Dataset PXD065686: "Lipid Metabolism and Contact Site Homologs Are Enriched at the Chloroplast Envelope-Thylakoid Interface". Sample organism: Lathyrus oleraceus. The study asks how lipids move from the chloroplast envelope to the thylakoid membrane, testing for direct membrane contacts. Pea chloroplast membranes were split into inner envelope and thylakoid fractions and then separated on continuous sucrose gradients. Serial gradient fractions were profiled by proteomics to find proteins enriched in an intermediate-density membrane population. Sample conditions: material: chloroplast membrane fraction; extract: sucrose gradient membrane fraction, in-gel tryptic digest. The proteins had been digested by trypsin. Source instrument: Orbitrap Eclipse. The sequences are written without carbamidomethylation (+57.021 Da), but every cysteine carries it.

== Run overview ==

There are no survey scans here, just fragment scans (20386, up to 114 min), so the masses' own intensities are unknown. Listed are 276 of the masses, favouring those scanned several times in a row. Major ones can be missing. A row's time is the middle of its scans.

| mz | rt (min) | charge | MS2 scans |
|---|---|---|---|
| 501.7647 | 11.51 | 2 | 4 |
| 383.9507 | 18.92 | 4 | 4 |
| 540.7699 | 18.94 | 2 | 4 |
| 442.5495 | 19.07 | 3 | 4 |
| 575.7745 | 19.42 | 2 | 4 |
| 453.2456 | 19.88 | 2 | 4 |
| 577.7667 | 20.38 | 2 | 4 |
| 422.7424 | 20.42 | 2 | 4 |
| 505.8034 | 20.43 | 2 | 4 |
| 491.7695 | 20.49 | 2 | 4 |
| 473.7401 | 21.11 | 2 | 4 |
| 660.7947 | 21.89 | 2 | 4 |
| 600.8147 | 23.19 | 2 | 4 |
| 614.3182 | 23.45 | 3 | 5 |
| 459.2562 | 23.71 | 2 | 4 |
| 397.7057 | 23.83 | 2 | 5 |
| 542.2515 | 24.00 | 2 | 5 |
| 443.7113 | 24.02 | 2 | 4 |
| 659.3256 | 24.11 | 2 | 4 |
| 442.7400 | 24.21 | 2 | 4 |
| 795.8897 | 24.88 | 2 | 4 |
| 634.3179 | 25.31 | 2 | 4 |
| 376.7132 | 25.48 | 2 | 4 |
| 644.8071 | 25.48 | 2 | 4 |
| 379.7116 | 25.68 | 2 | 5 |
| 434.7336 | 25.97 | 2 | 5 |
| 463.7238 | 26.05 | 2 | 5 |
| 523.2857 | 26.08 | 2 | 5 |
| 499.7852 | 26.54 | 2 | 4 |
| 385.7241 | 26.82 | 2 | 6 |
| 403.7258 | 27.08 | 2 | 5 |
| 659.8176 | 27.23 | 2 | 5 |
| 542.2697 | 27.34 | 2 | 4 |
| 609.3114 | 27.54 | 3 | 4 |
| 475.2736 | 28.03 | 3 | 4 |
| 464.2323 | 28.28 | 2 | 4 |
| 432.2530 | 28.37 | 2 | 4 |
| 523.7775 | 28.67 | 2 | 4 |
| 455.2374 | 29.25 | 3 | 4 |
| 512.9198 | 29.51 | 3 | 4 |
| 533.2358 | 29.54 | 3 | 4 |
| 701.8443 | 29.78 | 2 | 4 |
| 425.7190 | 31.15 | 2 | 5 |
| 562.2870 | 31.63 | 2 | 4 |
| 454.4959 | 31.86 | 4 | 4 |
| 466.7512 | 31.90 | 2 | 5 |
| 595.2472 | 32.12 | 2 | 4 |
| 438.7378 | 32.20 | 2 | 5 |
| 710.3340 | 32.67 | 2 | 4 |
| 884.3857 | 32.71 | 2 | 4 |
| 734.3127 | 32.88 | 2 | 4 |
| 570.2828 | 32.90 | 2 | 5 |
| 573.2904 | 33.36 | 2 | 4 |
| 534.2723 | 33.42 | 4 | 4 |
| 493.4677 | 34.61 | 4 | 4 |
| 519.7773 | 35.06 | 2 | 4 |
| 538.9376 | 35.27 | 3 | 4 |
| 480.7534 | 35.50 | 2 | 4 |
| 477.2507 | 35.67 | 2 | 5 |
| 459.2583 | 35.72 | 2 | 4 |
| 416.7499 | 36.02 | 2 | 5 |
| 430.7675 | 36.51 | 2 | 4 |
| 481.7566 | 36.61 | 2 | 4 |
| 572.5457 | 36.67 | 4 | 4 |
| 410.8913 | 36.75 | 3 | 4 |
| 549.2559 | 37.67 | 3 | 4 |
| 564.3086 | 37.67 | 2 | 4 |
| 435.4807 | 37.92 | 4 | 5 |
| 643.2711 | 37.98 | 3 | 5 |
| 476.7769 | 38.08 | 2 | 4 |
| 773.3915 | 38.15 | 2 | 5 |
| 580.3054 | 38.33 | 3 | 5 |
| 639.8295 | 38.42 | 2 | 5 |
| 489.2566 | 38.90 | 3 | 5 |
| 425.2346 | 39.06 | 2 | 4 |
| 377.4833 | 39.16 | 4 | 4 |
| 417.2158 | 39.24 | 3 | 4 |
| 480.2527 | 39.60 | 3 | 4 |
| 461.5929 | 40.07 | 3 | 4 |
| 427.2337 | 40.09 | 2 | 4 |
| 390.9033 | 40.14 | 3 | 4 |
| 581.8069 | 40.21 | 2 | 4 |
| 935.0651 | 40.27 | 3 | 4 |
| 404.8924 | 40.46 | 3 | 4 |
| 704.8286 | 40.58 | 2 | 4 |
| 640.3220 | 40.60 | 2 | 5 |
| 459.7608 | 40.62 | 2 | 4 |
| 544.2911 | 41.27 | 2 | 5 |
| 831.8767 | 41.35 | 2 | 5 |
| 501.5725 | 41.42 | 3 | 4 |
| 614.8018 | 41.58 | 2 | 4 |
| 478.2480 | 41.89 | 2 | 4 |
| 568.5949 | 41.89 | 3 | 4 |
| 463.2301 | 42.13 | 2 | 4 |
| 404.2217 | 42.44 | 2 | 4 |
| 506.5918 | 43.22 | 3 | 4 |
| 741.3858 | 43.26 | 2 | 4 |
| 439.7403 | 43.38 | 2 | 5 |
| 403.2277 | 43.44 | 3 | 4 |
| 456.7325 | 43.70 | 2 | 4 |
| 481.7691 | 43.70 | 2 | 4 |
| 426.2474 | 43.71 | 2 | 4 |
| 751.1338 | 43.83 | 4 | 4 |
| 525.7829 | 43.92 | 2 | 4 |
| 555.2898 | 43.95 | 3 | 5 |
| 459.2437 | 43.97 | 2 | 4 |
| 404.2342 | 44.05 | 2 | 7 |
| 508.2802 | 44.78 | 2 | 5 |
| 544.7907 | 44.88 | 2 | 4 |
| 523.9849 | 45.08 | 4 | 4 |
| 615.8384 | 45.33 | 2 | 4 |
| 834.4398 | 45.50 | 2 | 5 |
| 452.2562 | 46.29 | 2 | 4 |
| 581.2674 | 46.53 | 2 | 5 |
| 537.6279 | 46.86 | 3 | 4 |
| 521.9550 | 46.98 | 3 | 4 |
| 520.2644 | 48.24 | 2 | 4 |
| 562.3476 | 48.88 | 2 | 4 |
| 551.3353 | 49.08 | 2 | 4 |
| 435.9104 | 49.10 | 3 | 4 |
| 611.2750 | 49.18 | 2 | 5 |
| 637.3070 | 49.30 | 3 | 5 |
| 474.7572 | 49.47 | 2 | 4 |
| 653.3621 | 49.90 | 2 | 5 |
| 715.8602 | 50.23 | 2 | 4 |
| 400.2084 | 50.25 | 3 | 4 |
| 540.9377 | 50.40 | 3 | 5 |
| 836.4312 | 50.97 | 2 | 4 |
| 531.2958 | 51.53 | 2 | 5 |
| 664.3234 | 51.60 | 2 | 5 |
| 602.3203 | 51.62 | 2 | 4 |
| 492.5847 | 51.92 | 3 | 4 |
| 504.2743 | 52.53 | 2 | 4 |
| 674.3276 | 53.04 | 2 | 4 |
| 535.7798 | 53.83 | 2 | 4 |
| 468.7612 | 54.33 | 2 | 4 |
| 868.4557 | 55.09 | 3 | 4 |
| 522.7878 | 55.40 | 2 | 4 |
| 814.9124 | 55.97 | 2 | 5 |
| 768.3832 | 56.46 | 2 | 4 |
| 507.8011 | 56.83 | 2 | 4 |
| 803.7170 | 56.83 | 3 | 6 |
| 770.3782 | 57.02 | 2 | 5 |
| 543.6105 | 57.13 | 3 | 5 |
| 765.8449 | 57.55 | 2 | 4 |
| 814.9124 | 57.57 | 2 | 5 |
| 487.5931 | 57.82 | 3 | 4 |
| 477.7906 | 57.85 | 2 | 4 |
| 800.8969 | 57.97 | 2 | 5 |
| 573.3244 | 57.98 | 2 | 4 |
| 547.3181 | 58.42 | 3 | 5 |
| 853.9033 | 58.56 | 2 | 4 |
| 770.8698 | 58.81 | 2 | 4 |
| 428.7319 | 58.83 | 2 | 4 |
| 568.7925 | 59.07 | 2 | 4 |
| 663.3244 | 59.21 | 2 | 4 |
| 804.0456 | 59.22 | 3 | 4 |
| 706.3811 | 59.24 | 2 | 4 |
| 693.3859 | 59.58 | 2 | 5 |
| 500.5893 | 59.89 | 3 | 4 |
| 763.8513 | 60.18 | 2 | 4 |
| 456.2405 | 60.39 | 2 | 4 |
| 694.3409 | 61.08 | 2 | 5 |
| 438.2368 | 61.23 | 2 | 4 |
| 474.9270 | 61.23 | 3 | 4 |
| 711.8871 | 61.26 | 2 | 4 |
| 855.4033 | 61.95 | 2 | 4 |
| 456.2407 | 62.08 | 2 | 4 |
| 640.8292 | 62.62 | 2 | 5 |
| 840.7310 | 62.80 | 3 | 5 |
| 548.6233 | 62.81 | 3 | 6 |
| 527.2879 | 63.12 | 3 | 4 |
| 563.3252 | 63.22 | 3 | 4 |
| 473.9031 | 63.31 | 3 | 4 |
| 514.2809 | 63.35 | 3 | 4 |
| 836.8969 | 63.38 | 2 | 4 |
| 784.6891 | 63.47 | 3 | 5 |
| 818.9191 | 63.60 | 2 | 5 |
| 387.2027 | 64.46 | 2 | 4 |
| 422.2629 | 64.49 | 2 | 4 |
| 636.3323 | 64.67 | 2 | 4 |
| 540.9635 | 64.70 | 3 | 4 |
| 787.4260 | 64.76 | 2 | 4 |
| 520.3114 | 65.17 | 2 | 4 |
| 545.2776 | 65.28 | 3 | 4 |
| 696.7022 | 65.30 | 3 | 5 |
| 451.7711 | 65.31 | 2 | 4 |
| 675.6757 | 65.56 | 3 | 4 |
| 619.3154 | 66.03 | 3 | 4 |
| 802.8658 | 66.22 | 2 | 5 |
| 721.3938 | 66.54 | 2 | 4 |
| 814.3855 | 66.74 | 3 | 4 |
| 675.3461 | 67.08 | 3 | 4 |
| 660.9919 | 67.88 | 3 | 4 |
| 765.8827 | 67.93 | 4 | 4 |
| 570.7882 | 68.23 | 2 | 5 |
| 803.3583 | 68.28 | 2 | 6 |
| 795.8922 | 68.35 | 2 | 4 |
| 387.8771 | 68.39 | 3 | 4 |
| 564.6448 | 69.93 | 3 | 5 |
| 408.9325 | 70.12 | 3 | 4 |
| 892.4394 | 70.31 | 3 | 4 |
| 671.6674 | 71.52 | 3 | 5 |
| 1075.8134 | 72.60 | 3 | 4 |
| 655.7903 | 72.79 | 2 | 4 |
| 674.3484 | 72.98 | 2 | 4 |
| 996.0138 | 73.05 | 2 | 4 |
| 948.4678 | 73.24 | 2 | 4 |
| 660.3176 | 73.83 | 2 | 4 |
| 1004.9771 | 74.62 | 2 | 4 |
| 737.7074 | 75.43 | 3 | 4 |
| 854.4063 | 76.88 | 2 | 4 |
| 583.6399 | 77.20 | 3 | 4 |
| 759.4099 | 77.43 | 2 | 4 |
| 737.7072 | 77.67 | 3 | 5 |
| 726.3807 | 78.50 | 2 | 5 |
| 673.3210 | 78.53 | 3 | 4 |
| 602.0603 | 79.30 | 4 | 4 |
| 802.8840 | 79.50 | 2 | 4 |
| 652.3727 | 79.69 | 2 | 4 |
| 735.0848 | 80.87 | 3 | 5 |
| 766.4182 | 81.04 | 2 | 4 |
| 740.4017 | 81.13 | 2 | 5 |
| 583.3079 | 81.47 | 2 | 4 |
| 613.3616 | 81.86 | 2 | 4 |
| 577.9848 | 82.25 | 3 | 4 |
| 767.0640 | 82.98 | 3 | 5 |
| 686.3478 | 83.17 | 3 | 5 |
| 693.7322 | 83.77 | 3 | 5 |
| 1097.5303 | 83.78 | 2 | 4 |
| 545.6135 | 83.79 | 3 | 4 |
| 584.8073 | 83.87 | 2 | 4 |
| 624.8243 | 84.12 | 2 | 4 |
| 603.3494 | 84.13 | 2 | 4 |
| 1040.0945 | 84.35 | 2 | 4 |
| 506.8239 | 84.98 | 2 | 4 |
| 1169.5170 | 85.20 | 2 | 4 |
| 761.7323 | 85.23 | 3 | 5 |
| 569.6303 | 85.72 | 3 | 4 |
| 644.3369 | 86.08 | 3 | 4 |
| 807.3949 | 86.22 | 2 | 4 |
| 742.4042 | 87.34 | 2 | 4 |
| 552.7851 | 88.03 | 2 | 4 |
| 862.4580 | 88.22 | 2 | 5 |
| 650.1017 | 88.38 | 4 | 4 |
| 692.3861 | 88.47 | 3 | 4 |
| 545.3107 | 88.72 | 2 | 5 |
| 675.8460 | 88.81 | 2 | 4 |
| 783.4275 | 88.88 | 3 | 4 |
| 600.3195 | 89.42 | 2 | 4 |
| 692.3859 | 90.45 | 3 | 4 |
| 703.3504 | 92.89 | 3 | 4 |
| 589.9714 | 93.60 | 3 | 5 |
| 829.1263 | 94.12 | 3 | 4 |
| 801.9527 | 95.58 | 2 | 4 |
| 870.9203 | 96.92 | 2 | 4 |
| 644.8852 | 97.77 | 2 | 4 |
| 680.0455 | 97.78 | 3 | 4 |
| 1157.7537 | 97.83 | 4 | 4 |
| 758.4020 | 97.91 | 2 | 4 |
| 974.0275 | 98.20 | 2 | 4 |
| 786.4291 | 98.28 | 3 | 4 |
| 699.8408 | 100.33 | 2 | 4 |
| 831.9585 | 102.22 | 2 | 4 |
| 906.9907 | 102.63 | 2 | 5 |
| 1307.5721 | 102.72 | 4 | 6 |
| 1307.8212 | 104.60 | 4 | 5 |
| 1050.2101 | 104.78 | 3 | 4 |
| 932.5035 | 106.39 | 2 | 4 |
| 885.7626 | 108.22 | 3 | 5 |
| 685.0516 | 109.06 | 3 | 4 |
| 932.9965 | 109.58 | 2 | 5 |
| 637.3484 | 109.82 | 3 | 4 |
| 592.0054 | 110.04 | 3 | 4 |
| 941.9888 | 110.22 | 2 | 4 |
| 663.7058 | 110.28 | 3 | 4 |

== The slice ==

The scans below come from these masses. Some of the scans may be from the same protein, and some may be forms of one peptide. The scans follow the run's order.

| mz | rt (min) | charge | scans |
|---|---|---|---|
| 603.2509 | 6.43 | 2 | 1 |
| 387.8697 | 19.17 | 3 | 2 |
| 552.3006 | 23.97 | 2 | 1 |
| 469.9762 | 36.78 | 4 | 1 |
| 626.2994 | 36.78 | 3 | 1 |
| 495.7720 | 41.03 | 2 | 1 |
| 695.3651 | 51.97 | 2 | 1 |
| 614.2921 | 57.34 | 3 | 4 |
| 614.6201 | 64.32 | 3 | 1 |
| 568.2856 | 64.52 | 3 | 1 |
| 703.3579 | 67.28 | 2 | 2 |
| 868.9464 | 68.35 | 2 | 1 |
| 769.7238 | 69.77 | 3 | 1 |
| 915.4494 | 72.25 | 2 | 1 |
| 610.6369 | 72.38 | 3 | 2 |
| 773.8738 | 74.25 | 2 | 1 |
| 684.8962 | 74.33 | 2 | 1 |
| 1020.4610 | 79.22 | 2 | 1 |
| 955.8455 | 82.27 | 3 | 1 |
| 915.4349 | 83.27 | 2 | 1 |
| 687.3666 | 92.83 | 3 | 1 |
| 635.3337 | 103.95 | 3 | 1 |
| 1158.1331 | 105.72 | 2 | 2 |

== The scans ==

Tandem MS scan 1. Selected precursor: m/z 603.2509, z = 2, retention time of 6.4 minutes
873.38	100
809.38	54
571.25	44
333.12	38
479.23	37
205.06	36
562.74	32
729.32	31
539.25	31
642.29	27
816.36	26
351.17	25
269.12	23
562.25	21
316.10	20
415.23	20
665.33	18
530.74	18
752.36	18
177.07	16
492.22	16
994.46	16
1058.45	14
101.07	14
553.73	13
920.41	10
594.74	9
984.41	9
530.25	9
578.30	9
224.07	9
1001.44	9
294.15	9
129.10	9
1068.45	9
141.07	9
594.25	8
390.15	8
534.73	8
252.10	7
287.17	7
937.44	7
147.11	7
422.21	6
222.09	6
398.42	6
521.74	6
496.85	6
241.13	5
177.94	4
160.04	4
Match: M[Oxidation]GQGSSYGAGM[Oxidation]K
Certainty: 0.99
Also possible: none
Protein: Protein TOC75, chloroplastic (TOC75, Q43715)
What each peak is: 147.11: y1; 294.15: y2; 351.17: y3; 422.21: y4; 479.23: y5; 642.29: y6; 729.32: y7; 816.36: y8; 873.38: y9; 1001.44: y10; 1058.45: y11; 205.06: b2; 333.12: b3; 390.15: b4; 129.10: y1-H2O; 287.17: y3-CH4SO; 415.23: y5-CH4SO; 578.30: y6-CH4SO; 665.33: y7-CH4SO; 752.36: y8-CH4SO; 809.38: y9-CH4SO; 937.44: y10-CH4SO; 984.41: y10-NH3; 492.22: y10-H2O^2; 994.46: y11-CH4SO; 141.07: b2-CH4SO; 269.12: b3-CH4SO; 316.10: b3-NH3; 177.07: a2; 571.25: parent-CH4SO^2; 594.74: parent-NH3^2; 101.07: Imm-Q

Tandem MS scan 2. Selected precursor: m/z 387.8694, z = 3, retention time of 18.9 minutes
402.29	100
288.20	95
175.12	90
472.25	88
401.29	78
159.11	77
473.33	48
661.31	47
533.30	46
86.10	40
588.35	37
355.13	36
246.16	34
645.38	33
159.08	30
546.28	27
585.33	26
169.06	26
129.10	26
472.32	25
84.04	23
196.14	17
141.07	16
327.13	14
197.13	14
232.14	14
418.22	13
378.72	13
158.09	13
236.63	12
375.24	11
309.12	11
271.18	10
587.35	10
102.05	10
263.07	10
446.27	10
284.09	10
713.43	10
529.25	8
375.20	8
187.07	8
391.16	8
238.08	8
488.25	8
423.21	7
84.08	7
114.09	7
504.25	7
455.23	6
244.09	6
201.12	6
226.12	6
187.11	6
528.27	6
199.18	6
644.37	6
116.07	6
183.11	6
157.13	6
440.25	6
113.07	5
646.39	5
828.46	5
Match: SVM[Oxidation]DKLPEAR
Certainty: 0.99
Also possible: none
Protein: Sulfoquinovosyl transferase sqd2 (KIW84_076735, A0A9D4VZ11)
What each peak is: 175.12: y1; 246.16: y2; 375.20: y3; 472.25: y4; 236.63: y4^2; 585.33: y5; 713.43: y6; 828.46: y7; 488.25: y8^2; 187.11: b2; 158.09: y1-NH3; 455.23: y4-NH3; 159.11: a2; 391.16: int. M[Oxidation]DK; 504.25: int. M[Oxidation]DKL; 84.04: Imm-E-H2O; 84.08: Imm-K-NH3; 86.10: Imm-L/I; 102.05: Imm-E

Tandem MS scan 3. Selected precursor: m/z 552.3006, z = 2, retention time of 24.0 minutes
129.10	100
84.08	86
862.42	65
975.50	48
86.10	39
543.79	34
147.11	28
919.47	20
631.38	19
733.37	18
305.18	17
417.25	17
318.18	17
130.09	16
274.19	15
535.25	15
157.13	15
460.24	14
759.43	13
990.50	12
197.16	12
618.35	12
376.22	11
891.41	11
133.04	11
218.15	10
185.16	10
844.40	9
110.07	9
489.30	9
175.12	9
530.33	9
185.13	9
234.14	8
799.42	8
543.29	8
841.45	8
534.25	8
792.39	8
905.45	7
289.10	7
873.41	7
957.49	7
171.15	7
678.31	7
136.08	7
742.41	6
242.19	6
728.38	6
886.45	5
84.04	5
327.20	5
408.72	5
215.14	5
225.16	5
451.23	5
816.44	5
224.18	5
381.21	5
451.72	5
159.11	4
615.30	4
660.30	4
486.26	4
Match: KLEDELASAK
Certainty: 0.99
Also possible: none
Protein: MAR-binding filament-like protein 1-1 (KIW84_074473, A0A9D4ZZZ5)
What each peak is: 147.11: y1; 218.15: y2; 305.18: y3; 376.22: y4; 489.30: y5; 618.35: y6; 733.37: y7; 862.42: y8; 975.50: y9; 242.19: b2; 486.26: b4; 615.30: b5; 728.38: b6; 799.42: b7; 886.45: b8; 957.49: b9; 129.10: y1-H2O; 130.09: y1-NH3; 844.40: y8-H2O; 224.18: b2-H2O; 225.16: b2-NH3; 543.29: parent-H2O^2; 543.79: parent-NH3^2; 157.13: int. LA-CO; 185.13: int. LA; 84.04: Imm-E-H2O; 84.08: Imm-K-NH3; 86.10: Imm-L/I

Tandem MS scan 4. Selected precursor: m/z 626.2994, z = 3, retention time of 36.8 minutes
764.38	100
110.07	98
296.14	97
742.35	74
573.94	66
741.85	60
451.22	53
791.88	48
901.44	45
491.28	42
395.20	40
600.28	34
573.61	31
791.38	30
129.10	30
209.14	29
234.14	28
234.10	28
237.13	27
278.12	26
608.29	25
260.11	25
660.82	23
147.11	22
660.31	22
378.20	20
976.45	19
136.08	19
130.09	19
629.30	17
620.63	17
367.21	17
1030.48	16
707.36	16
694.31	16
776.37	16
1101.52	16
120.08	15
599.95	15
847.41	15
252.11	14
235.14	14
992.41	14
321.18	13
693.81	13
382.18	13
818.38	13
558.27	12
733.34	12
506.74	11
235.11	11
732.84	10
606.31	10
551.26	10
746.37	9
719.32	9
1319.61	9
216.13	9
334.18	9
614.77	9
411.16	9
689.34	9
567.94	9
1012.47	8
Match: GTHVYAFAEHGTDLGSSK
Certainty: 0.99
Also possible: none
Protein: Protein TOC75, chloroplastic (TOC75, Q43715)
What each peak is: 147.11: y1; 234.14: y2; 321.18: y3; 378.20: y4; 491.28: y5; 606.31: y6; 707.36: y7; 764.38: y8; 901.44: y9; 451.22: y9^2; 1030.48: y10; 1101.52: y11; 551.26: y11^2; 1319.61: y13; 660.31: y13^2; 741.85: y14^2; 791.38: y15^2; 573.61: y16^3; 296.14: b3; 395.20: b4; 558.27: b5; 629.30: b6; 776.37: b7; 847.41: b8; 976.45: b9; 693.81: b13^2; 129.10: y1-H2O; 130.09: y1-NH3; 216.13: y2-H2O; 689.34: y7-H2O; 746.37: y8-H2O; 1012.47: y10-H2O; 506.74: y10-H2O^2; 732.84: y14-H2O^2; 278.12: b3-H2O; 367.21: a4; 209.14: int. HV-CO; 235.11: int. YA; 237.13: int. HV; 334.18: int. VYA; 411.16: int. HGTD; 110.07: Imm-H; 120.08: Imm-F; 136.08: Imm-Y; 660.82: y13^2+i; 694.31: b13^2+i; 733.34: y14-H2O^2+i; 742.35: y14^2+i; 791.88: y15^2+i

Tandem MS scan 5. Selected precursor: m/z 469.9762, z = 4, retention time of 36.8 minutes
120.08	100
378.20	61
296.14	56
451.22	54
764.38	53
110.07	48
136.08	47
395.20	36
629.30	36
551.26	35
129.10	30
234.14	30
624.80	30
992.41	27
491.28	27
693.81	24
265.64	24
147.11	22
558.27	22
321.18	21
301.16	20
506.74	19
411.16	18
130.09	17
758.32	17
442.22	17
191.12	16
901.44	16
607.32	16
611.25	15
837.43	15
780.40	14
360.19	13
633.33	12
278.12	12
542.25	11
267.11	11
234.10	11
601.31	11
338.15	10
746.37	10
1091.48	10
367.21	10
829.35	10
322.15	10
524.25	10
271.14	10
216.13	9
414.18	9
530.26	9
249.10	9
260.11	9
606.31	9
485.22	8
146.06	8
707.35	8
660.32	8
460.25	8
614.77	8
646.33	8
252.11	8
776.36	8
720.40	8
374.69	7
The same neutral mass as scan 4, in a different charge state and at about the same time. Shared peaks include scan 4's y5, y6, y7, y8, y9, y9^2, y11^2 and y13^2.
Match: GTHVYAFAEHGTDLGSSK
Certainty: 0.99
Also possible: none
Protein: Protein TOC75, chloroplastic (TOC75, Q43715)
What each peak is: 147.11: y1; 234.14: y2; 321.18: y3; 378.20: y4; 491.28: y5; 606.31: y6; 707.35: y7; 764.38: y8; 901.44: y9; 451.22: y9^2; 551.26: y11^2; 624.80: y12^2; 660.32: y13^2; 296.14: b3; 395.20: b4; 558.27: b5; 629.30: b6; 693.81: b13^2; 129.10: y1-H2O; 130.09: y1-NH3; 216.13: y2-H2O; 360.19: y4-H2O; 746.37: y8-H2O; 442.22: y9-H2O^2; 506.74: y10-H2O^2; 542.25: y11-H2O^2; 278.12: b3-H2O; 367.21: a4; 601.31: a6; 249.10: int. EH-H2O; 267.11: int. EH; 338.15: int. AEH; 411.16: int. HGTD; 485.22: int. FAEH; 110.07: Imm-H; 120.08: Imm-F; 136.08: Imm-Y

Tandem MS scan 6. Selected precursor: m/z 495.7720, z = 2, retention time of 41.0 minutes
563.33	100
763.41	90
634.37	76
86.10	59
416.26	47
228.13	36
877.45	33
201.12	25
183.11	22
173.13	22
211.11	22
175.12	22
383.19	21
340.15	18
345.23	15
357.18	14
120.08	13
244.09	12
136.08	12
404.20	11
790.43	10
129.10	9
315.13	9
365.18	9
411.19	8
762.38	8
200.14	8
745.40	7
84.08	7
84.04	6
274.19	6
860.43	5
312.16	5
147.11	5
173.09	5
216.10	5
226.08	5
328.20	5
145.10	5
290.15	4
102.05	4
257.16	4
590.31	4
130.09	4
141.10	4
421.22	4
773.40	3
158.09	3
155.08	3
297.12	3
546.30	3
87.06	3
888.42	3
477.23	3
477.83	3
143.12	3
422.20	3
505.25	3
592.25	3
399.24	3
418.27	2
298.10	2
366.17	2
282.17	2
Match: LNEAFAAVR
Certainty: 0.99
Also possible: none
Protein: DUF6821 domain-containing protein (KIW84_032978, A0A9D4XWT9)
What each peak is: 175.12: y1; 274.19: y2; 345.23: y3; 416.26: y4; 563.33: y5; 282.17: y5^2; 634.37: y6; 763.41: y7; 877.45: y8; 228.13: b2; 357.18: b3; 158.09: y1-NH3; 257.16: y2-NH3; 328.20: y3-NH3; 399.24: y4-NH3; 546.30: y5-NH3; 745.40: y7-H2O; 860.43: y8-NH3; 211.11: b2-NH3; 340.15: b3-NH3; 411.19: b4-NH3; 200.14: a2; 216.10: int. NE-CO; 226.08: int. NE-H2O; 244.09: int. NE; 290.15: int. AFA; 297.12: int. NEA-H2O; 315.13: int. NEA; 84.04: Imm-E-H2O; 86.10: Imm-L/I; 87.06: Imm-N; 102.05: Imm-E; 120.08: Imm-F

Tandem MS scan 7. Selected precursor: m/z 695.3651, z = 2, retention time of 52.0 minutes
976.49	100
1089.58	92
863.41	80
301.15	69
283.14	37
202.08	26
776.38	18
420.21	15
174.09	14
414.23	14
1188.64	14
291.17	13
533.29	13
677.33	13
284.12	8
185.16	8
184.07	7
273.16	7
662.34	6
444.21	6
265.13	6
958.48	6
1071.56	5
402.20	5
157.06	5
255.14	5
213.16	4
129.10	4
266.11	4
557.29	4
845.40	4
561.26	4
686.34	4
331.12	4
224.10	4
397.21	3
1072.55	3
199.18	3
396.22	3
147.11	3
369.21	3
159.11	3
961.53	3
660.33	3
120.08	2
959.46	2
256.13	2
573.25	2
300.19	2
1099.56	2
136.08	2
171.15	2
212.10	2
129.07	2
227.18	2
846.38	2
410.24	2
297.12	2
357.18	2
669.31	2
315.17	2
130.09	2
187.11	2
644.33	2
Match: NSVILSNELEGSK
Certainty: 0.99
Also possible: none
Protein: MAR-binding filament-like protein 1-1 (KIW84_074473, A0A9D4ZZZ5)
What each peak is: 147.11: y1; 291.17: y3; 420.21: y4; 533.29: y5; 662.34: y6; 776.38: y7; 863.41: y8; 976.49: y9; 1089.58: y10; 1188.64: y11; 202.08: b2; 301.15: b3; 414.23: b4; 1099.56: b10; 129.10: y1-H2O; 130.09: y1-NH3; 402.20: y4-H2O; 644.33: y6-H2O; 845.40: y8-H2O; 846.38: y8-NH3; 958.48: y9-H2O; 959.46: y9-NH3; 1071.56: y10-H2O; 1072.55: y10-NH3; 184.07: b2-H2O; 283.14: b3-H2O; 284.12: b3-NH3; 396.22: b4-H2O; 397.21: b4-NH3; 174.09: a2; 273.16: a3; 159.11: int. SV-CO; 185.16: int. VI-CO; 187.11: int. SV; 199.18: int. IL-CO; 213.16: int. VI; 227.18: int. IL; 300.19: int. SVI; 315.17: int. LSN; 331.12: int. SNE; 357.18: int. NEL; 444.21: int. LSNE

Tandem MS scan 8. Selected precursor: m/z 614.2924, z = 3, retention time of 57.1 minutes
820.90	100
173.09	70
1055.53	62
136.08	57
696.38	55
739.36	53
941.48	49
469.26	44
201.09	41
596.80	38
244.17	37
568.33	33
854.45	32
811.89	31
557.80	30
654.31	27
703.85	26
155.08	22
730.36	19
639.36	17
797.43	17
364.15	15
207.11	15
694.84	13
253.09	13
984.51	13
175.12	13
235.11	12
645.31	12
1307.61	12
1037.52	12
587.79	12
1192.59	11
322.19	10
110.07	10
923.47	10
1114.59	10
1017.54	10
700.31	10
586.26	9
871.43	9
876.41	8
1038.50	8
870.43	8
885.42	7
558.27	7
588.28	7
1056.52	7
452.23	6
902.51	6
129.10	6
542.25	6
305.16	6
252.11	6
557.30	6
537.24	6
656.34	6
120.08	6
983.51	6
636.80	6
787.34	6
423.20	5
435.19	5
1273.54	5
Match: AEYAVDHNSGTGAVFFR
Certainty: 0.99
Also possible: none
Protein: Protein TOC75, chloroplastic (TOC75, Q43715)
What each peak is: 175.12: y1; 322.19: y2; 469.26: y3; 568.33: y4; 639.36: y5; 696.38: y6; 797.43: y7; 854.45: y8; 941.48: y9; 1055.53: y10; 1192.59: y11; 596.80: y11^2; 1307.61: y12; 654.31: y12^2; 703.85: y13^2; 739.36: y14^2; 820.90: y15^2; 885.42: y16^2; 201.09: b2; 364.15: b3; 435.19: b4; 1273.54: b13; 305.16: y2-NH3; 452.23: y3-NH3; 923.47: y9-H2O; 1037.52: y10-H2O; 1038.50: y10-NH3; 587.79: y11-H2O^2; 588.28: y11-NH3^2; 645.31: y12-H2O^2; 694.84: y13-H2O^2; 730.36: y14-H2O^2; 811.89: y15-H2O^2; 876.41: y16-H2O^2; 173.09: a2; 207.11: int. YA-CO; 235.11: int. YA; 252.11: int. HN; 253.09: int. DH; 423.20: int. AVDH; 110.07: Imm-H; 120.08: Imm-F; 136.08: Imm-Y

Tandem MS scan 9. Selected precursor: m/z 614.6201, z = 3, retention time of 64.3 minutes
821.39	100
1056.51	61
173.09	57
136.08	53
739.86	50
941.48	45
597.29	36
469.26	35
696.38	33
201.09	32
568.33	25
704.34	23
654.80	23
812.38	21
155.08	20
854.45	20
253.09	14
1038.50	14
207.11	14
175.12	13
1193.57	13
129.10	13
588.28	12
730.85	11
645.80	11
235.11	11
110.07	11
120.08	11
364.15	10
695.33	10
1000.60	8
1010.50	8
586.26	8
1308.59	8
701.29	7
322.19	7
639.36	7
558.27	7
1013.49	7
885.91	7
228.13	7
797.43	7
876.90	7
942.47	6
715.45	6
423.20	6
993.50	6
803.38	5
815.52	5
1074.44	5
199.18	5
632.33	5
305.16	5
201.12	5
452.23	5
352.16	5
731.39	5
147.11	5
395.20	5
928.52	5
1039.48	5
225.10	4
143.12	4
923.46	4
Against scan 8, this peptide measures about 0.98 Da heavier. Recurring here: that scan's y2, y3, y4, y5, y6, y7, y8 and y9. Moved by the same mass, divided by the ion's charge: scan 8's y10 to 1056.51, y11 to 1193.57, y11^2 to 597.29, y12 to 1308.59, y12^2 to 654.80.
Match: AEYAVDHN[Deamidated]SGTGAVFFR
Certainty: 0.98
Also possible: none
Protein: Protein TOC75, chloroplastic (TOC75, Q43715)
What each peak is: 175.12: y1; 322.19: y2; 469.26: y3; 568.33: y4; 639.36: y5; 696.38: y6; 797.43: y7; 854.45: y8; 941.48: y9; 1056.51: y10; 1193.57: y11; 597.29: y11^2; 1308.59: y12; 654.80: y12^2; 704.34: y13^2; 739.86: y14^2; 821.39: y15^2; 885.91: y16^2; 201.09: b2; 364.15: b3; 305.16: y2-NH3; 452.23: y3-NH3; 1038.50: y10-H2O; 1039.48: y10-NH3; 588.28: y11-H2O^2; 645.80: y12-H2O^2; 695.33: y13-H2O^2; 730.85: y14-H2O^2; 812.38: y15-H2O^2; 876.90: y16-H2O^2; 173.09: a2; 207.11: int. YA-CO; 225.10: int. DH-CO; 228.13: int. GAV; 235.11: int. YA; 253.09: int. DH; 352.16: int. VDH; 423.20: int. AVDH; 110.07: Imm-H; 120.08: Imm-F; 136.08: Imm-Y

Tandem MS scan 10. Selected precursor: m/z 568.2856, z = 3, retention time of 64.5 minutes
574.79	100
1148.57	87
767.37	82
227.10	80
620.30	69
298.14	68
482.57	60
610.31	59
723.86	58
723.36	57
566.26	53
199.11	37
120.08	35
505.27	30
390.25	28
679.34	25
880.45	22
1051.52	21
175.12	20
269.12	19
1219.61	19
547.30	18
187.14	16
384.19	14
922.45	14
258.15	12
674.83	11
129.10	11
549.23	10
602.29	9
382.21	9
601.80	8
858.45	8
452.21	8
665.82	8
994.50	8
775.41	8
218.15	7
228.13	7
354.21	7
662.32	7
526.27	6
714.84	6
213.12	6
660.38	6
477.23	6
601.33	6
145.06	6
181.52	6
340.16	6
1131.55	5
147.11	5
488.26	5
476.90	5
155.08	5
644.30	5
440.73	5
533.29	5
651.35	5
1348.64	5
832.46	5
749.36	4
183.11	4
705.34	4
Match: SGLPEAPGNLFDDSKR
Certainty: 0.99
Also possible: none
Protein: Uncharacterized protein (KIW84_053784, A0A9D5AH90)
What each peak is: 175.12: y1; 390.25: y3; 505.27: y4; 620.30: y5; 767.37: y6; 384.19: y6^2; 880.45: y7; 440.73: y7^2; 994.50: y8; 1051.52: y9; 526.27: y9^2; 1148.57: y10; 574.79: y10^2; 1219.61: y11; 610.31: y11^2; 1348.64: y12; 674.83: y12^2; 723.36: y13^2; 482.57: y13^3; 145.06: b2; 258.15: b3; 602.29: y5-H2O; 749.36: y6-H2O; 1131.55: y10-NH3; 601.80: y11-NH3^2; 665.82: y12-H2O^2; 714.84: y13-NH3^2; 155.08: int. PG; 199.11: int. PE-CO; 227.10: int. PE; 228.13: int. NL; 269.12: int. PGN; 298.14: int. PEA; 382.21: int. PGNL; 452.21: int. PEAPG; 644.30: int. PGNLFD; 120.08: Imm-F; 723.86: y13^2+i

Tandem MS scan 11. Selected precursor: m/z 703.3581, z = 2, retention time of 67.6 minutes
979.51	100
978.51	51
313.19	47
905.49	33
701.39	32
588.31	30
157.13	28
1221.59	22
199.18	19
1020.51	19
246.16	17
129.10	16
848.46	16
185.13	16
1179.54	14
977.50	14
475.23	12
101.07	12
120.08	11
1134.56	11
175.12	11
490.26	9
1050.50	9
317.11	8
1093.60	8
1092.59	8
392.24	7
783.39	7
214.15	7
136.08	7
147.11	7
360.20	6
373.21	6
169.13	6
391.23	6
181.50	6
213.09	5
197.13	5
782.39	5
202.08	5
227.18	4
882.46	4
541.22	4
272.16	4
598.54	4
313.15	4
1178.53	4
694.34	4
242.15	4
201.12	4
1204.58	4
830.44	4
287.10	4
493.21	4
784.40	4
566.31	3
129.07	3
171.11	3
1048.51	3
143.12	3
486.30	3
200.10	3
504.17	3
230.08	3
Match: ALSNDGFLLN[Deamidated]NAR
Certainty: 0.85
Also possible: ALSNDGFLLNN[Deamidated]AR [0.10]
Same sequence; the site is what is uncertain.
Protein: DUF1990 domain-containing protein (KIW84_043125, A0A9D5AU14)
What each peak is, assuming the first: 175.12: y1; 246.16: y2; 360.20: y3; 475.23: y4; 588.31: y5; 701.39: y6; 848.46: y7; 905.49: y8; 1020.51: y9; 1134.56: y10; 1221.59: y11; 185.13: b2; 272.16: b3; 541.22: b6-NH3; 157.13: a2; 287.10: int. NDG; 317.11: int. SND; 120.08: Imm-F

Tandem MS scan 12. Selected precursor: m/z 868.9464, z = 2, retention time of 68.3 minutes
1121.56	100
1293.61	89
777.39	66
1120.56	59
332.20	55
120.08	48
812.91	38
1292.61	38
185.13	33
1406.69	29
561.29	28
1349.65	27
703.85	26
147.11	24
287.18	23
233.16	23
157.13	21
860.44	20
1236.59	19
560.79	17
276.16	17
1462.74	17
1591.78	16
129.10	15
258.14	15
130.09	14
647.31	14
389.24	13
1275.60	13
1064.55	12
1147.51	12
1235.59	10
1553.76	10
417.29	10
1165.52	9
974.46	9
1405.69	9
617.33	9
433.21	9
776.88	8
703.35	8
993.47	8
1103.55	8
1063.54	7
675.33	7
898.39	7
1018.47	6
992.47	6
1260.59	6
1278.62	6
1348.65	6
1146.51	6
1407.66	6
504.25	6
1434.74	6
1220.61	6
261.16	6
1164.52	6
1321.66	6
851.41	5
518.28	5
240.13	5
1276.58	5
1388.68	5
Match: IAFIGDGPYREELEK
Certainty: 0.99
Also possible: none
Protein: Sulfoquinovosyl transferase sqd2 (KIW84_076735, A0A9D4VZ11)
What each peak is: 147.11: y1; 276.16: y2; 389.24: y3; 518.28: y4; 1063.54: y8; 1120.56: y9; 560.79: y9^2; 1235.59: y10; 1292.61: y11; 1405.69: y12; 703.35: y12^2; 776.88: y13^2; 185.13: b2; 332.20: b3; 617.33: b6; 1348.65: b12; 129.10: y1-H2O; 130.09: y1-NH3; 258.14: y2-H2O; 1388.68: y12-NH3; 157.13: a2; 233.16: int. FI-CO; 261.16: int. FI; 433.21: int. FIGD; 120.08: Imm-F

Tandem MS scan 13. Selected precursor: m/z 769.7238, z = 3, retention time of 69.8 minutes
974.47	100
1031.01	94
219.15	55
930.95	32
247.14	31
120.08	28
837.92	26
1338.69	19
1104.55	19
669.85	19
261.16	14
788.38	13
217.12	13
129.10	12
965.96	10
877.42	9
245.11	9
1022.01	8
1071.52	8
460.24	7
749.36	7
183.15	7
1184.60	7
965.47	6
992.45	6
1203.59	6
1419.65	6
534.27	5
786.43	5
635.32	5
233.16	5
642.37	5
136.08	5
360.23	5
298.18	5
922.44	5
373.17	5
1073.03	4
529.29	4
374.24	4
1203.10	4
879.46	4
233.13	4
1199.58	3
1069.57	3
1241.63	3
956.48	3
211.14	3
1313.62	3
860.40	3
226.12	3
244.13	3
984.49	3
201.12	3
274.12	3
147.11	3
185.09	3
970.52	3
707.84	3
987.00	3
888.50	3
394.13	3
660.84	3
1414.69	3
Match: VFLSWVRPTTQDQNTCINK
Certainty: 0.99
Also possible: none
Protein: DUF1990 domain-containing protein (KIW84_043125, A0A9D5AU14)
What each peak is: 147.11: y1; 261.16: y2; 374.24: y3; 534.27: y4; 635.32: y5; 749.36: y6; 877.42: y7; 992.45: y8; 1419.65: y12; 788.38: y13^2; 837.92: y14^2; 930.95: y15^2; 974.47: y16^2; 1031.01: y17^2; 1104.55: y18^2; 247.14: b2; 360.23: b3; 888.50: b7; 129.10: y1-H2O; 244.13: y2-NH3; 860.40: y7-NH3; 922.44: y15-NH3^2; 965.47: y16-H2O^2; 965.96: y16-NH3^2; 1022.01: y17-H2O^2; 1069.57: b9-NH3; 219.15: a2; 201.12: int. LS; 274.12: int. SW; 529.29: int. SWVR; 120.08: Imm-F

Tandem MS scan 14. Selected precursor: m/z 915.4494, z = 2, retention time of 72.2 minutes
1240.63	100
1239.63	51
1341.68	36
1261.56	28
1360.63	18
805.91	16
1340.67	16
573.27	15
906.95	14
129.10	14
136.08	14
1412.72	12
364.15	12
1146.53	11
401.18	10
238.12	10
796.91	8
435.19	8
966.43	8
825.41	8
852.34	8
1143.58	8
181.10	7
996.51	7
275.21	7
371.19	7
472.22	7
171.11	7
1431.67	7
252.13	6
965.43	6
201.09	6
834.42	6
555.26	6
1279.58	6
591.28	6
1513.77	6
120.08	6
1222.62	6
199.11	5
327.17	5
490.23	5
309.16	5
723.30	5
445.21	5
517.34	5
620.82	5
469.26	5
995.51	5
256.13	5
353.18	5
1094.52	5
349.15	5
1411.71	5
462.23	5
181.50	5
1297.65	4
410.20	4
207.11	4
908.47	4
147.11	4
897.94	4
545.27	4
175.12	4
Match: YGPTATPFSFEDEIKK
Certainty: 0.99
Also possible: none
Protein: Glutathione peroxidase (KIW84_032241, A0A9D5B1M3)
What each peak is: 147.11: y1; 275.21: y2; 517.34: y4; 908.47: y7; 995.51: y8; 1239.63: y10; 1340.67: y11; 1411.71: y12; 490.23: b5; 591.28: b6; 129.10: y1-H2O; 825.41: y15-NH3^2; 401.18: b4-H2O; 472.22: b5-H2O; 573.27: b6-H2O; 462.23: a5; 906.95: parent-NH3^2; 238.12: int. GPT-H2O; 256.13: int. GPT; 327.17: int. GPTA; 364.15: int. SFE; 371.19: int. PTAT; 723.30: int. PFSFED; 120.08: Imm-F; 136.08: Imm-Y

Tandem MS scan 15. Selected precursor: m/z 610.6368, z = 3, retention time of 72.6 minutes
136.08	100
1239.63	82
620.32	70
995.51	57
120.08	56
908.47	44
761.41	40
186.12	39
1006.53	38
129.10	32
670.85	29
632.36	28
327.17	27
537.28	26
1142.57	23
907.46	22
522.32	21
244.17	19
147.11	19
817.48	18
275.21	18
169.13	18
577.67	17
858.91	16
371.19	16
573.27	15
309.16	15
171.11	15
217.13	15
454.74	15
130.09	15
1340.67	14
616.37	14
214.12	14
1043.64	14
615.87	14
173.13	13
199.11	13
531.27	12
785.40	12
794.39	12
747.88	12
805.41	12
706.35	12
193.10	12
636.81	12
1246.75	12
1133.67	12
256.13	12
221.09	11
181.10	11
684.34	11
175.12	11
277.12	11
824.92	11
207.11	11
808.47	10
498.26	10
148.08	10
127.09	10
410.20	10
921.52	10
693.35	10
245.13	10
The same neutral mass as scan 14, at another charge and at about the same time. Recurring here: scan 14's y1, y2, y7, y8, y10 and y11.
Match: YGPTATPFSFEDEIKK
Certainty: 0.99
Also possible: none
Protein: Glutathione peroxidase (KIW84_032241, A0A9D5B1M3)
What each peak is: 147.11: y1; 275.21: y2; 632.36: y5; 761.41: y6; 908.47: y7; 454.74: y7^2; 995.51: y8; 498.26: y8^2; 1142.57: y9; 1239.63: y10; 620.32: y10^2; 1340.67: y11; 670.85: y11^2; 805.41: y14^2; 537.28: y14^3; 221.09: b2; 129.10: y1-H2O; 130.09: y1-NH3; 747.88: y13-H2O^2; 824.92: y15-H2O^2; 573.27: b6-H2O; 193.10: a2; 171.11: int. PT-CO; 181.10: int. PT-H2O; 199.11: int. PT; 217.13: int. PF-CO; 245.13: int. PF; 256.13: int. GPT; 277.12: int. FE; 327.17: int. GPTA; 371.19: int. PTAT; 120.08: Imm-F; 136.08: Imm-Y

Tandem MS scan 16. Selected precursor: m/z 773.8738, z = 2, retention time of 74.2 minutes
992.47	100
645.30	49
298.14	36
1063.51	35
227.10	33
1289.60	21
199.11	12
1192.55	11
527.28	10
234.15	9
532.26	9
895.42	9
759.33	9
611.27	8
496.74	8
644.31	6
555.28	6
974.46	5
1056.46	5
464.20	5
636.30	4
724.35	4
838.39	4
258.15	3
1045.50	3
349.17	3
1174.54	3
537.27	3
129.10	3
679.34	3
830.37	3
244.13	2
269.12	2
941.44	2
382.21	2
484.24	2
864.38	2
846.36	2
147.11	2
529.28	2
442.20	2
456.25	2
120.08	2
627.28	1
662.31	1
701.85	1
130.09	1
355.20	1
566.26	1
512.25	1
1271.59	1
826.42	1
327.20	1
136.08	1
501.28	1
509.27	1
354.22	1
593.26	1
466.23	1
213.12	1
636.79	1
Relative to scan 10, this peptide measures about 156.10 Da lighter. Recurring here: that scan's b3. Shifted by that mass: scan 10's y3 to 234.15 (y2 here), y4 to 349.17 (y3 here), y5 to 464.20 (y4 here), y6 to 611.27 (y5 here), y7 to 724.35 (y6 here).
Match: SGLPEAPGNLFDDSK
Certainty: 0.99
Also possible: none
Protein: Uncharacterized protein (KIW84_053784, A0A9D5AH90)
What each peak is: 147.11: y1; 234.15: y2; 349.17: y3; 464.20: y4; 611.27: y5; 724.35: y6; 838.39: y7; 895.42: y8; 992.47: y9; 496.74: y9^2; 1063.51: y10; 532.26: y10^2; 1192.55: y11; 1289.60: y12; 645.30: y12^2; 701.85: y13^2; 258.15: b3; 355.20: b4; 484.24: b5; 555.28: b6; 129.10: y1-H2O; 130.09: y1-NH3; 593.26: y5-H2O; 974.46: y9-H2O; 1045.50: y10-H2O; 1174.54: y11-H2O; 1271.59: y12-H2O; 636.30: y12-H2O^2; 636.79: y12-NH3^2; 466.23: b5-H2O; 537.27: b6-H2O; 327.20: a4; 456.25: a5; 527.28: a6; 199.11: int. PE-CO; 227.10: int. PE; 269.12: int. PGN; 298.14: int. PEA; 382.21: int. PGNL; 529.28: int. PGNLF; 566.26: int. PEAPGN; 644.31: int. PGNLFD; 120.08: Imm-F

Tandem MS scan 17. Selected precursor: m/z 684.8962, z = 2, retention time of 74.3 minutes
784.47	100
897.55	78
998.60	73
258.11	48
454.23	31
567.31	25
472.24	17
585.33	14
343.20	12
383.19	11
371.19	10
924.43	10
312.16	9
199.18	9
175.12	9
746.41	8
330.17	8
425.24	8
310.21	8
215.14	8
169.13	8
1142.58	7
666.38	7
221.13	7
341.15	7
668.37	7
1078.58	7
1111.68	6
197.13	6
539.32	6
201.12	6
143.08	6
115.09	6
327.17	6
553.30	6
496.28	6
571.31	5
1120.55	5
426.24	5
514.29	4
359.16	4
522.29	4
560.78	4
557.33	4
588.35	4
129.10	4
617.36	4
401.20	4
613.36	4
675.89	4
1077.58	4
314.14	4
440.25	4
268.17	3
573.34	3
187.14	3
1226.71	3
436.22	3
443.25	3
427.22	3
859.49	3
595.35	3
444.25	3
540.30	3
Match: AADLTLVPSAAIAR
Certainty: 0.99
Also possible: none
Protein: Sulfoquinovosyl transferase sqd2 (KIW84_076735, A0A9D4VZ11)
What each peak is: 175.12: y1; 588.35: y6; 343.20: y7^2; 784.47: y8; 897.55: y9; 998.60: y10; 1111.68: y11; 1226.71: y12; 143.08: b2; 258.11: b3; 371.19: b4; 472.24: b5; 585.33: b6; 668.37: y7-NH3; 454.23: b5-H2O; 567.31: b6-H2O; 666.38: b7-H2O; 115.09: a2; 444.25: a5; 557.33: a6; 675.89: parent-H2O^2; 169.13: int. VP-CO; 187.14: int. LT-CO; 197.13: int. VP; 215.14: int. LT; 310.21: int. LVP; 312.16: int. DLT-H2O; 327.17: int. PSAA; 330.17: int. DLT; 401.20: int. ADLT; 440.25: int. PSAAI; 443.25: int. DLTL

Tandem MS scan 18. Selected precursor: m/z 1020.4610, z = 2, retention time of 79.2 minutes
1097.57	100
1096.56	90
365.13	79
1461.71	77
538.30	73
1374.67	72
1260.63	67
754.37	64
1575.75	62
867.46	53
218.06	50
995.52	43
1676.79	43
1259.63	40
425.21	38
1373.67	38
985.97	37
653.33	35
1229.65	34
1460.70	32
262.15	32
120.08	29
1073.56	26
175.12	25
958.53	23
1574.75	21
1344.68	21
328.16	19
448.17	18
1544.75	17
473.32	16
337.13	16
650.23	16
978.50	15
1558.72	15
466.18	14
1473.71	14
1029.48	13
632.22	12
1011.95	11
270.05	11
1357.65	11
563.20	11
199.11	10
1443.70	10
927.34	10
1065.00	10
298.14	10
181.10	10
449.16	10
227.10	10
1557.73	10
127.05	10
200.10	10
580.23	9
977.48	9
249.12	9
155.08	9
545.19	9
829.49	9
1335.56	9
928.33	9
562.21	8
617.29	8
Match: CGFTNSNYTQLTDLYSR
Certainty: 0.99
Also possible: none
Protein: Glutathione peroxidase (KIW84_032241, A0A9D5B1M3)
What each peak is: 175.12: y1; 262.15: y2; 425.21: y3; 538.30: y4; 653.33: y5; 754.37: y6; 867.46: y7; 995.52: y8; 1096.56: y9; 1259.63: y10; 1373.67: y11; 1460.70: y12; 1574.75: y13; 218.06: b2; 365.13: b3; 466.18: b4; 978.50: y8-NH3; 1557.73: y13-NH3; 448.17: b4-H2O; 562.21: b5-H2O; 650.23: b6-NH3; 337.13: a3; 1011.95: parent-NH3^2; 249.12: int. FT; 120.08: Imm-F; 1097.57: y9+i; 1558.72: y13-NH3+i

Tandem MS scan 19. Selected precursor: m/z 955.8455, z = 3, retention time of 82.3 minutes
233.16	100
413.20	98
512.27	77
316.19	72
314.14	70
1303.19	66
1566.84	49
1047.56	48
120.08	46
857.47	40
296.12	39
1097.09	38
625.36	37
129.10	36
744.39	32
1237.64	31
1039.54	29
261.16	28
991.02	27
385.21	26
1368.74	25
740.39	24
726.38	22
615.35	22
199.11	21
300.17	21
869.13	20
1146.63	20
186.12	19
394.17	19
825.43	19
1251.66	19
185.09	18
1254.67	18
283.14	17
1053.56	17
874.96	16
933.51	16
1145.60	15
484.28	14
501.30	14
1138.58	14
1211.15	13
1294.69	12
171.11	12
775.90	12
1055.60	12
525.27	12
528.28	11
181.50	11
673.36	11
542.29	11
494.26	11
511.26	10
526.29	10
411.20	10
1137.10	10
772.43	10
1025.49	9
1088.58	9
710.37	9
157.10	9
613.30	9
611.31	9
Match: IFPSEVVIDNGKPTPSEVVIENGKPTV
Certainty: 0.99
Also possible: none
Protein: Sulfoquinovosyl transferase sqd2 (KIW84_076735, A0A9D4VZ11)
What each peak is: 316.19: y3; 501.30: y5; 615.35: y6; 744.39: y7; 857.47: y8; 1368.74: y13; 1566.84: y15; 933.51: y18^2; 991.02: y19^2; 1047.56: y20^2; 1097.09: y21^2; 1146.63: y22^2; 1211.15: y23^2; 1254.67: y24^2; 1303.19: y25^2; 869.13: y25^3; 261.16: b2; 673.36: b6; 772.43: b7; 484.28: y5-NH3; 726.38: y7-H2O; 1088.58: y21-NH3^2; 1294.69: y25-NH3^2; 233.16: a2; 157.10: int. PS-CO; 171.11: int. PT-CO; 185.09: int. PS; 186.12: int. GK; 199.11: int. PT; 296.12: int. PSE-H2O; 300.17: int. NGK; 314.14: int. PSE; 413.20: int. PSEV; 512.27: int. PSEVV; 625.36: int. PSEVVI; 120.08: Imm-F

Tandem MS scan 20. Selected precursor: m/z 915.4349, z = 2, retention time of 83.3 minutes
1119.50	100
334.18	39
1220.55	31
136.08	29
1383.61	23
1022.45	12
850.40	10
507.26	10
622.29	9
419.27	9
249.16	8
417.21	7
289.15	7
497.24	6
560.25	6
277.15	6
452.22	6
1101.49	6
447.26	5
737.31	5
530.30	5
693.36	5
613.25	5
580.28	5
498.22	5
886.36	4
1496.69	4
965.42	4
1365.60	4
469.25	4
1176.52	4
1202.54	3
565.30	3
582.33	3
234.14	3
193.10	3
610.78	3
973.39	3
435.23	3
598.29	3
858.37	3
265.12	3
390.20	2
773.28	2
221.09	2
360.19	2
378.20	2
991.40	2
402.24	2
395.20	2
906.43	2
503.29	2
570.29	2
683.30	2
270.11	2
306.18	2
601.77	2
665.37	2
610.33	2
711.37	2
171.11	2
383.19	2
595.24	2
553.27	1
Match: IGYLYTPGDLDDCLSK
Certainty: 0.99
Also possible: none
Protein: Sulfoquinovosyl transferase sqd2 (KIW84_076735, A0A9D4VZ11)
What each peak is: 234.14: y2; 507.26: y4; 622.29: y5; 737.31: y6; 850.40: y7; 965.42: y8; 1022.45: y9; 1119.50: y10; 560.25: y10^2; 1220.55: y11; 610.78: y11^2; 1383.61: y12; 1496.69: y13; 171.11: b2; 334.18: b3; 447.26: b4; 610.33: b5; 711.37: b6; 1101.49: y10-H2O; 1202.54: y11-H2O; 601.77: y11-H2O^2; 1365.60: y12-H2O; 683.30: y12-H2O^2; 693.36: b6-H2O; 306.18: a3; 419.27: a4; 582.33: a5; 906.43: parent-H2O^2; 193.10: int. GY-CO; 221.09: int. GY; 249.16: int. YL-CO; 265.12: int. YT; 270.11: int. PGD; 277.15: int. YL; 360.19: int. LYT-H2O; 378.20: int. LYT; 383.19: int. PGDL; 497.24: int. GYLY; 498.22: int. PGDLD; 613.25: int. PGDLDD; 136.08: Imm-Y

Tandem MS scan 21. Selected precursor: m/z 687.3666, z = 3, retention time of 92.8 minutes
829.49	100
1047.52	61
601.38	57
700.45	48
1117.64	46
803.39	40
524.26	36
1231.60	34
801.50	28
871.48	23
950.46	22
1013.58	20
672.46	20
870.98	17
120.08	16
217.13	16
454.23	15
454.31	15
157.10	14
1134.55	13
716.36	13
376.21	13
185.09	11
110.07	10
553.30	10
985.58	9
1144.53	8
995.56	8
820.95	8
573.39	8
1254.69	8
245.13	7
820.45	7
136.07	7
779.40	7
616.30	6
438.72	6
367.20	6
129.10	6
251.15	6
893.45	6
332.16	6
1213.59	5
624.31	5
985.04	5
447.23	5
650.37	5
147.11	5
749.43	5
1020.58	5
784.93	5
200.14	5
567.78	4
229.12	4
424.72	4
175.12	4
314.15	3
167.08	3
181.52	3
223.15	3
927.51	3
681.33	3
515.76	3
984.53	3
Match: RIALFVEPSPFSYVSGYK
Certainty: 0.99
Also possible: none
Protein: Sulfoquinovosyl transferase sqd2 (KIW84_076735, A0A9D4VZ11)
What each peak is: 147.11: y1; 367.20: y3; 454.23: y4; 553.30: y5; 716.36: y6; 803.39: y7; 950.46: y8; 1047.52: y9; 524.26: y9^2; 1134.55: y10; 567.78: y10^2; 1231.60: y11; 616.30: y11^2; 454.31: b4; 601.38: b5; 700.45: b6; 829.49: b7; 1013.58: b9; 129.10: y1-H2O; 1213.59: y11-H2O; 995.56: b9-H2O; 573.39: a5; 672.46: a6; 801.50: a7; 157.10: int. PS-CO; 167.08: int. PS-H2O; 185.09: int. PS; 217.13: int. PF-CO; 229.12: int. VE; 245.13: int. PF; 314.15: int. SPF-H2O; 332.16: int. SPF; 120.08: Imm-F; 136.07: Imm-Y

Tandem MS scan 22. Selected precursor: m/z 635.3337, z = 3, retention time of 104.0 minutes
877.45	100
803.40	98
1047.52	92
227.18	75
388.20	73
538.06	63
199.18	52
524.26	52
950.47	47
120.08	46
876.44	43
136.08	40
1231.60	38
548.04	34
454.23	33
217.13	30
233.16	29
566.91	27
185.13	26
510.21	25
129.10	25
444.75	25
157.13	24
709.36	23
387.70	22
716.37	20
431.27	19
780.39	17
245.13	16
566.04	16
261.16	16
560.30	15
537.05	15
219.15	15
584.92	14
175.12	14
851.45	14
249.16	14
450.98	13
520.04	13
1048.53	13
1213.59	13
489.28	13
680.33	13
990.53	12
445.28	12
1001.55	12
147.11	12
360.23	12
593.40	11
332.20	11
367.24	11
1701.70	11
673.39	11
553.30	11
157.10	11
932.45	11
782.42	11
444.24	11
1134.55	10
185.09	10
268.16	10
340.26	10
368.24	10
Compared with scan 21, this peptide measures about 156.10 Da lighter. Shared peaks include scan 21's y4, y5, y7, y8, y9, y9^2, y10 and y11. Shifted by that mass: scan 21's b5 to 445.28 (b4 here), b7 to 673.39 (b6 here).
Match: IALFVEPSPFSYVSGYK
Certainty: 0.99
Also possible: none
Protein: Sulfoquinovosyl transferase sqd2 (KIW84_076735, A0A9D4VZ11)
What each peak is: 147.11: y1; 454.23: y4; 553.30: y5; 803.40: y7; 950.47: y8; 1047.52: y9; 524.26: y9^2; 1134.55: y10; 1231.60: y11; 185.13: b2; 445.28: b4; 673.39: b6; 129.10: y1-H2O; 932.45: y8-H2O; 1213.59: y11-H2O; 157.13: a2; 332.20: int. ALF; 360.23: int. LFV; 431.27: int. ALFV; 489.28: int. LFVE; 120.08: Imm-F; 136.08: Imm-Y

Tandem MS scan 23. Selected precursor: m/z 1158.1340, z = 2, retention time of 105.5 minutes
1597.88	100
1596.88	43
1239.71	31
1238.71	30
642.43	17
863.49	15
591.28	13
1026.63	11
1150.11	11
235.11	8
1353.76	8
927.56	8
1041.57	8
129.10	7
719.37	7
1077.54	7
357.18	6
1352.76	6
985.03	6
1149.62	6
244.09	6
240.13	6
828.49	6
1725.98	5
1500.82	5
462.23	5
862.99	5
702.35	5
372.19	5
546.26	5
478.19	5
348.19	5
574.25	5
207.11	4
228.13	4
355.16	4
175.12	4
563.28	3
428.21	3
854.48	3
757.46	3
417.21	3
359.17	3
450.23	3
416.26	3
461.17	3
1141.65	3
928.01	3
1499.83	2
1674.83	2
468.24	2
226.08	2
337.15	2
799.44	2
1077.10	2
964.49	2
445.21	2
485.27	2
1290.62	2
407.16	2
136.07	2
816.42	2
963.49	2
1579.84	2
Match: not identified
A peptide near this m/z would explain some peaks: YALNEKPFNPDVVADLIQLR [z=2] - 175.12: y1; 235.11: b2; 348.19: b3; 416.26: y3; 462.23: b4; 591.28: b5; 642.43: y5; 719.37: b6; 757.46: y6; 816.42: b7; 828.49: y7; 927.56: y8; 963.49: b8; 1026.63: y9; 1077.54: b9; 1238.71: y11; 1352.76: y12; 1499.83: y13; 1596.88: y14

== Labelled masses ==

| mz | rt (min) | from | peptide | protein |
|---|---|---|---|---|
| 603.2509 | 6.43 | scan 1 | M[Oxidation]GQGSSYGAGM[Oxidation]K | TOC75 |
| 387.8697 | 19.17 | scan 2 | SVM[Oxidation]DKLPEAR | Sulfoquinovosyl transferase sqd2 (A0A9D4VZ11) |
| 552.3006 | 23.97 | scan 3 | KLEDELASAK | MAR-binding filament-like protein 1-1 (A0A9D4ZZZ5) |
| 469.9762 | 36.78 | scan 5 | GTHVYAFAEHGTDLGSSK | TOC75 |
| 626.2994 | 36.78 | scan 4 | GTHVYAFAEHGTDLGSSK | TOC75 |
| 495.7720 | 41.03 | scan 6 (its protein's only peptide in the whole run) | LNEAFAAVR | DUF6821 domain-containing protein (A0A9D4XWT9) (rests on one peptide) |
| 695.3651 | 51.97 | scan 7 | NSVILSNELEGSK | MAR-binding filament-like protein 1-1 (A0A9D4ZZZ5) |
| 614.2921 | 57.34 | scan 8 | AEYAVDHNSGTGAVFFR | TOC75 |
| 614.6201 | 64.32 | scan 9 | AEYAVDHN[Deamidated]SGTGAVFFR | TOC75 |
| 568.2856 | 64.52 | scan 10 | SGLPEAPGNLFDDSKR | Uncharacterized protein (A0A9D5AH90) |
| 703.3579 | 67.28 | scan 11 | ALSNDGFLLN[Deamidated]NAR (site uncertain) | DUF1990 domain-containing protein (A0A9D5AU14) |
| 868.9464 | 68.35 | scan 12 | IAFIGDGPYREELEK | Sulfoquinovosyl transferase sqd2 (A0A9D4VZ11) |
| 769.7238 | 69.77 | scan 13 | VFLSWVRPTTQDQNTCINK | DUF1990 domain-containing protein (A0A9D5AU14) |
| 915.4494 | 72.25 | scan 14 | YGPTATPFSFEDEIKK | Glutathione peroxidase (A0A9D5B1M3) |
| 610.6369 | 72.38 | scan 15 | YGPTATPFSFEDEIKK | Glutathione peroxidase (A0A9D5B1M3) |
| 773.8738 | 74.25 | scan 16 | SGLPEAPGNLFDDSK | Uncharacterized protein (A0A9D5AH90) |
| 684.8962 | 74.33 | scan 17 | AADLTLVPSAAIAR | Sulfoquinovosyl transferase sqd2 (A0A9D4VZ11) |
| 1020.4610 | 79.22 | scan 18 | CGFTNSNYTQLTDLYSR | Glutathione peroxidase (A0A9D5B1M3) |
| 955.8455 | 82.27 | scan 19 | IFPSEVVIDNGKPTPSEVVIENGKPTV | Sulfoquinovosyl transferase sqd2 (A0A9D4VZ11) |
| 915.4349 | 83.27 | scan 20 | IGYLYTPGDLDDCLSK | Sulfoquinovosyl transferase sqd2 (A0A9D4VZ11) |
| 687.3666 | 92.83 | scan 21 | RIALFVEPSPFSYVSGYK | Sulfoquinovosyl transferase sqd2 (A0A9D4VZ11) |
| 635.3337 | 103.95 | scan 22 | IALFVEPSPFSYVSGYK | Sulfoquinovosyl transferase sqd2 (A0A9D4VZ11) |
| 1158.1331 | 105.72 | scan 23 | no label | - |

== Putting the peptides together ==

- Scans 1, 4, 5, 8 and 9: 3 peptides of Protein TOC75, chloroplastic (TOC75, Q43715). These scans cover residues 741-758, 771-782 and 788-804 of its 809 residues.
- Scans 2, 12, 17, 19, 20, 21 and 22: 7 peptides of Sulfoquinovosyl transferase sqd2 (KIW84_076735, A0A9D4VZ11). These scans cover residues 117-134, 262-275, 340-364, 435-450 and 514-540 of its 540 residues.
- Scans 3 and 7: 2 peptides of MAR-binding filament-like protein 1-1 (KIW84_074473, A0A9D4ZZZ5). These scans cover residues 703-715 and 769-778 of its 829 residues.
- Scans 10 and 16: 2 peptides of Uncharacterized protein (KIW84_053784, A0A9D5AH90). These scans cover residues 168-183 of its 232 residues.
- Scans 11 and 13: 2 peptides of DUF1990 domain-containing protein (KIW84_043125, A0A9D5AU14). These scans cover residues 2-20 and 46-58 of its 207 residues.
- Scans 14, 15 and 18: 2 peptides of Glutathione peroxidase (KIW84_032241, A0A9D5B1M3). These scans cover residues 44-60 and 150-165 of its 170 residues.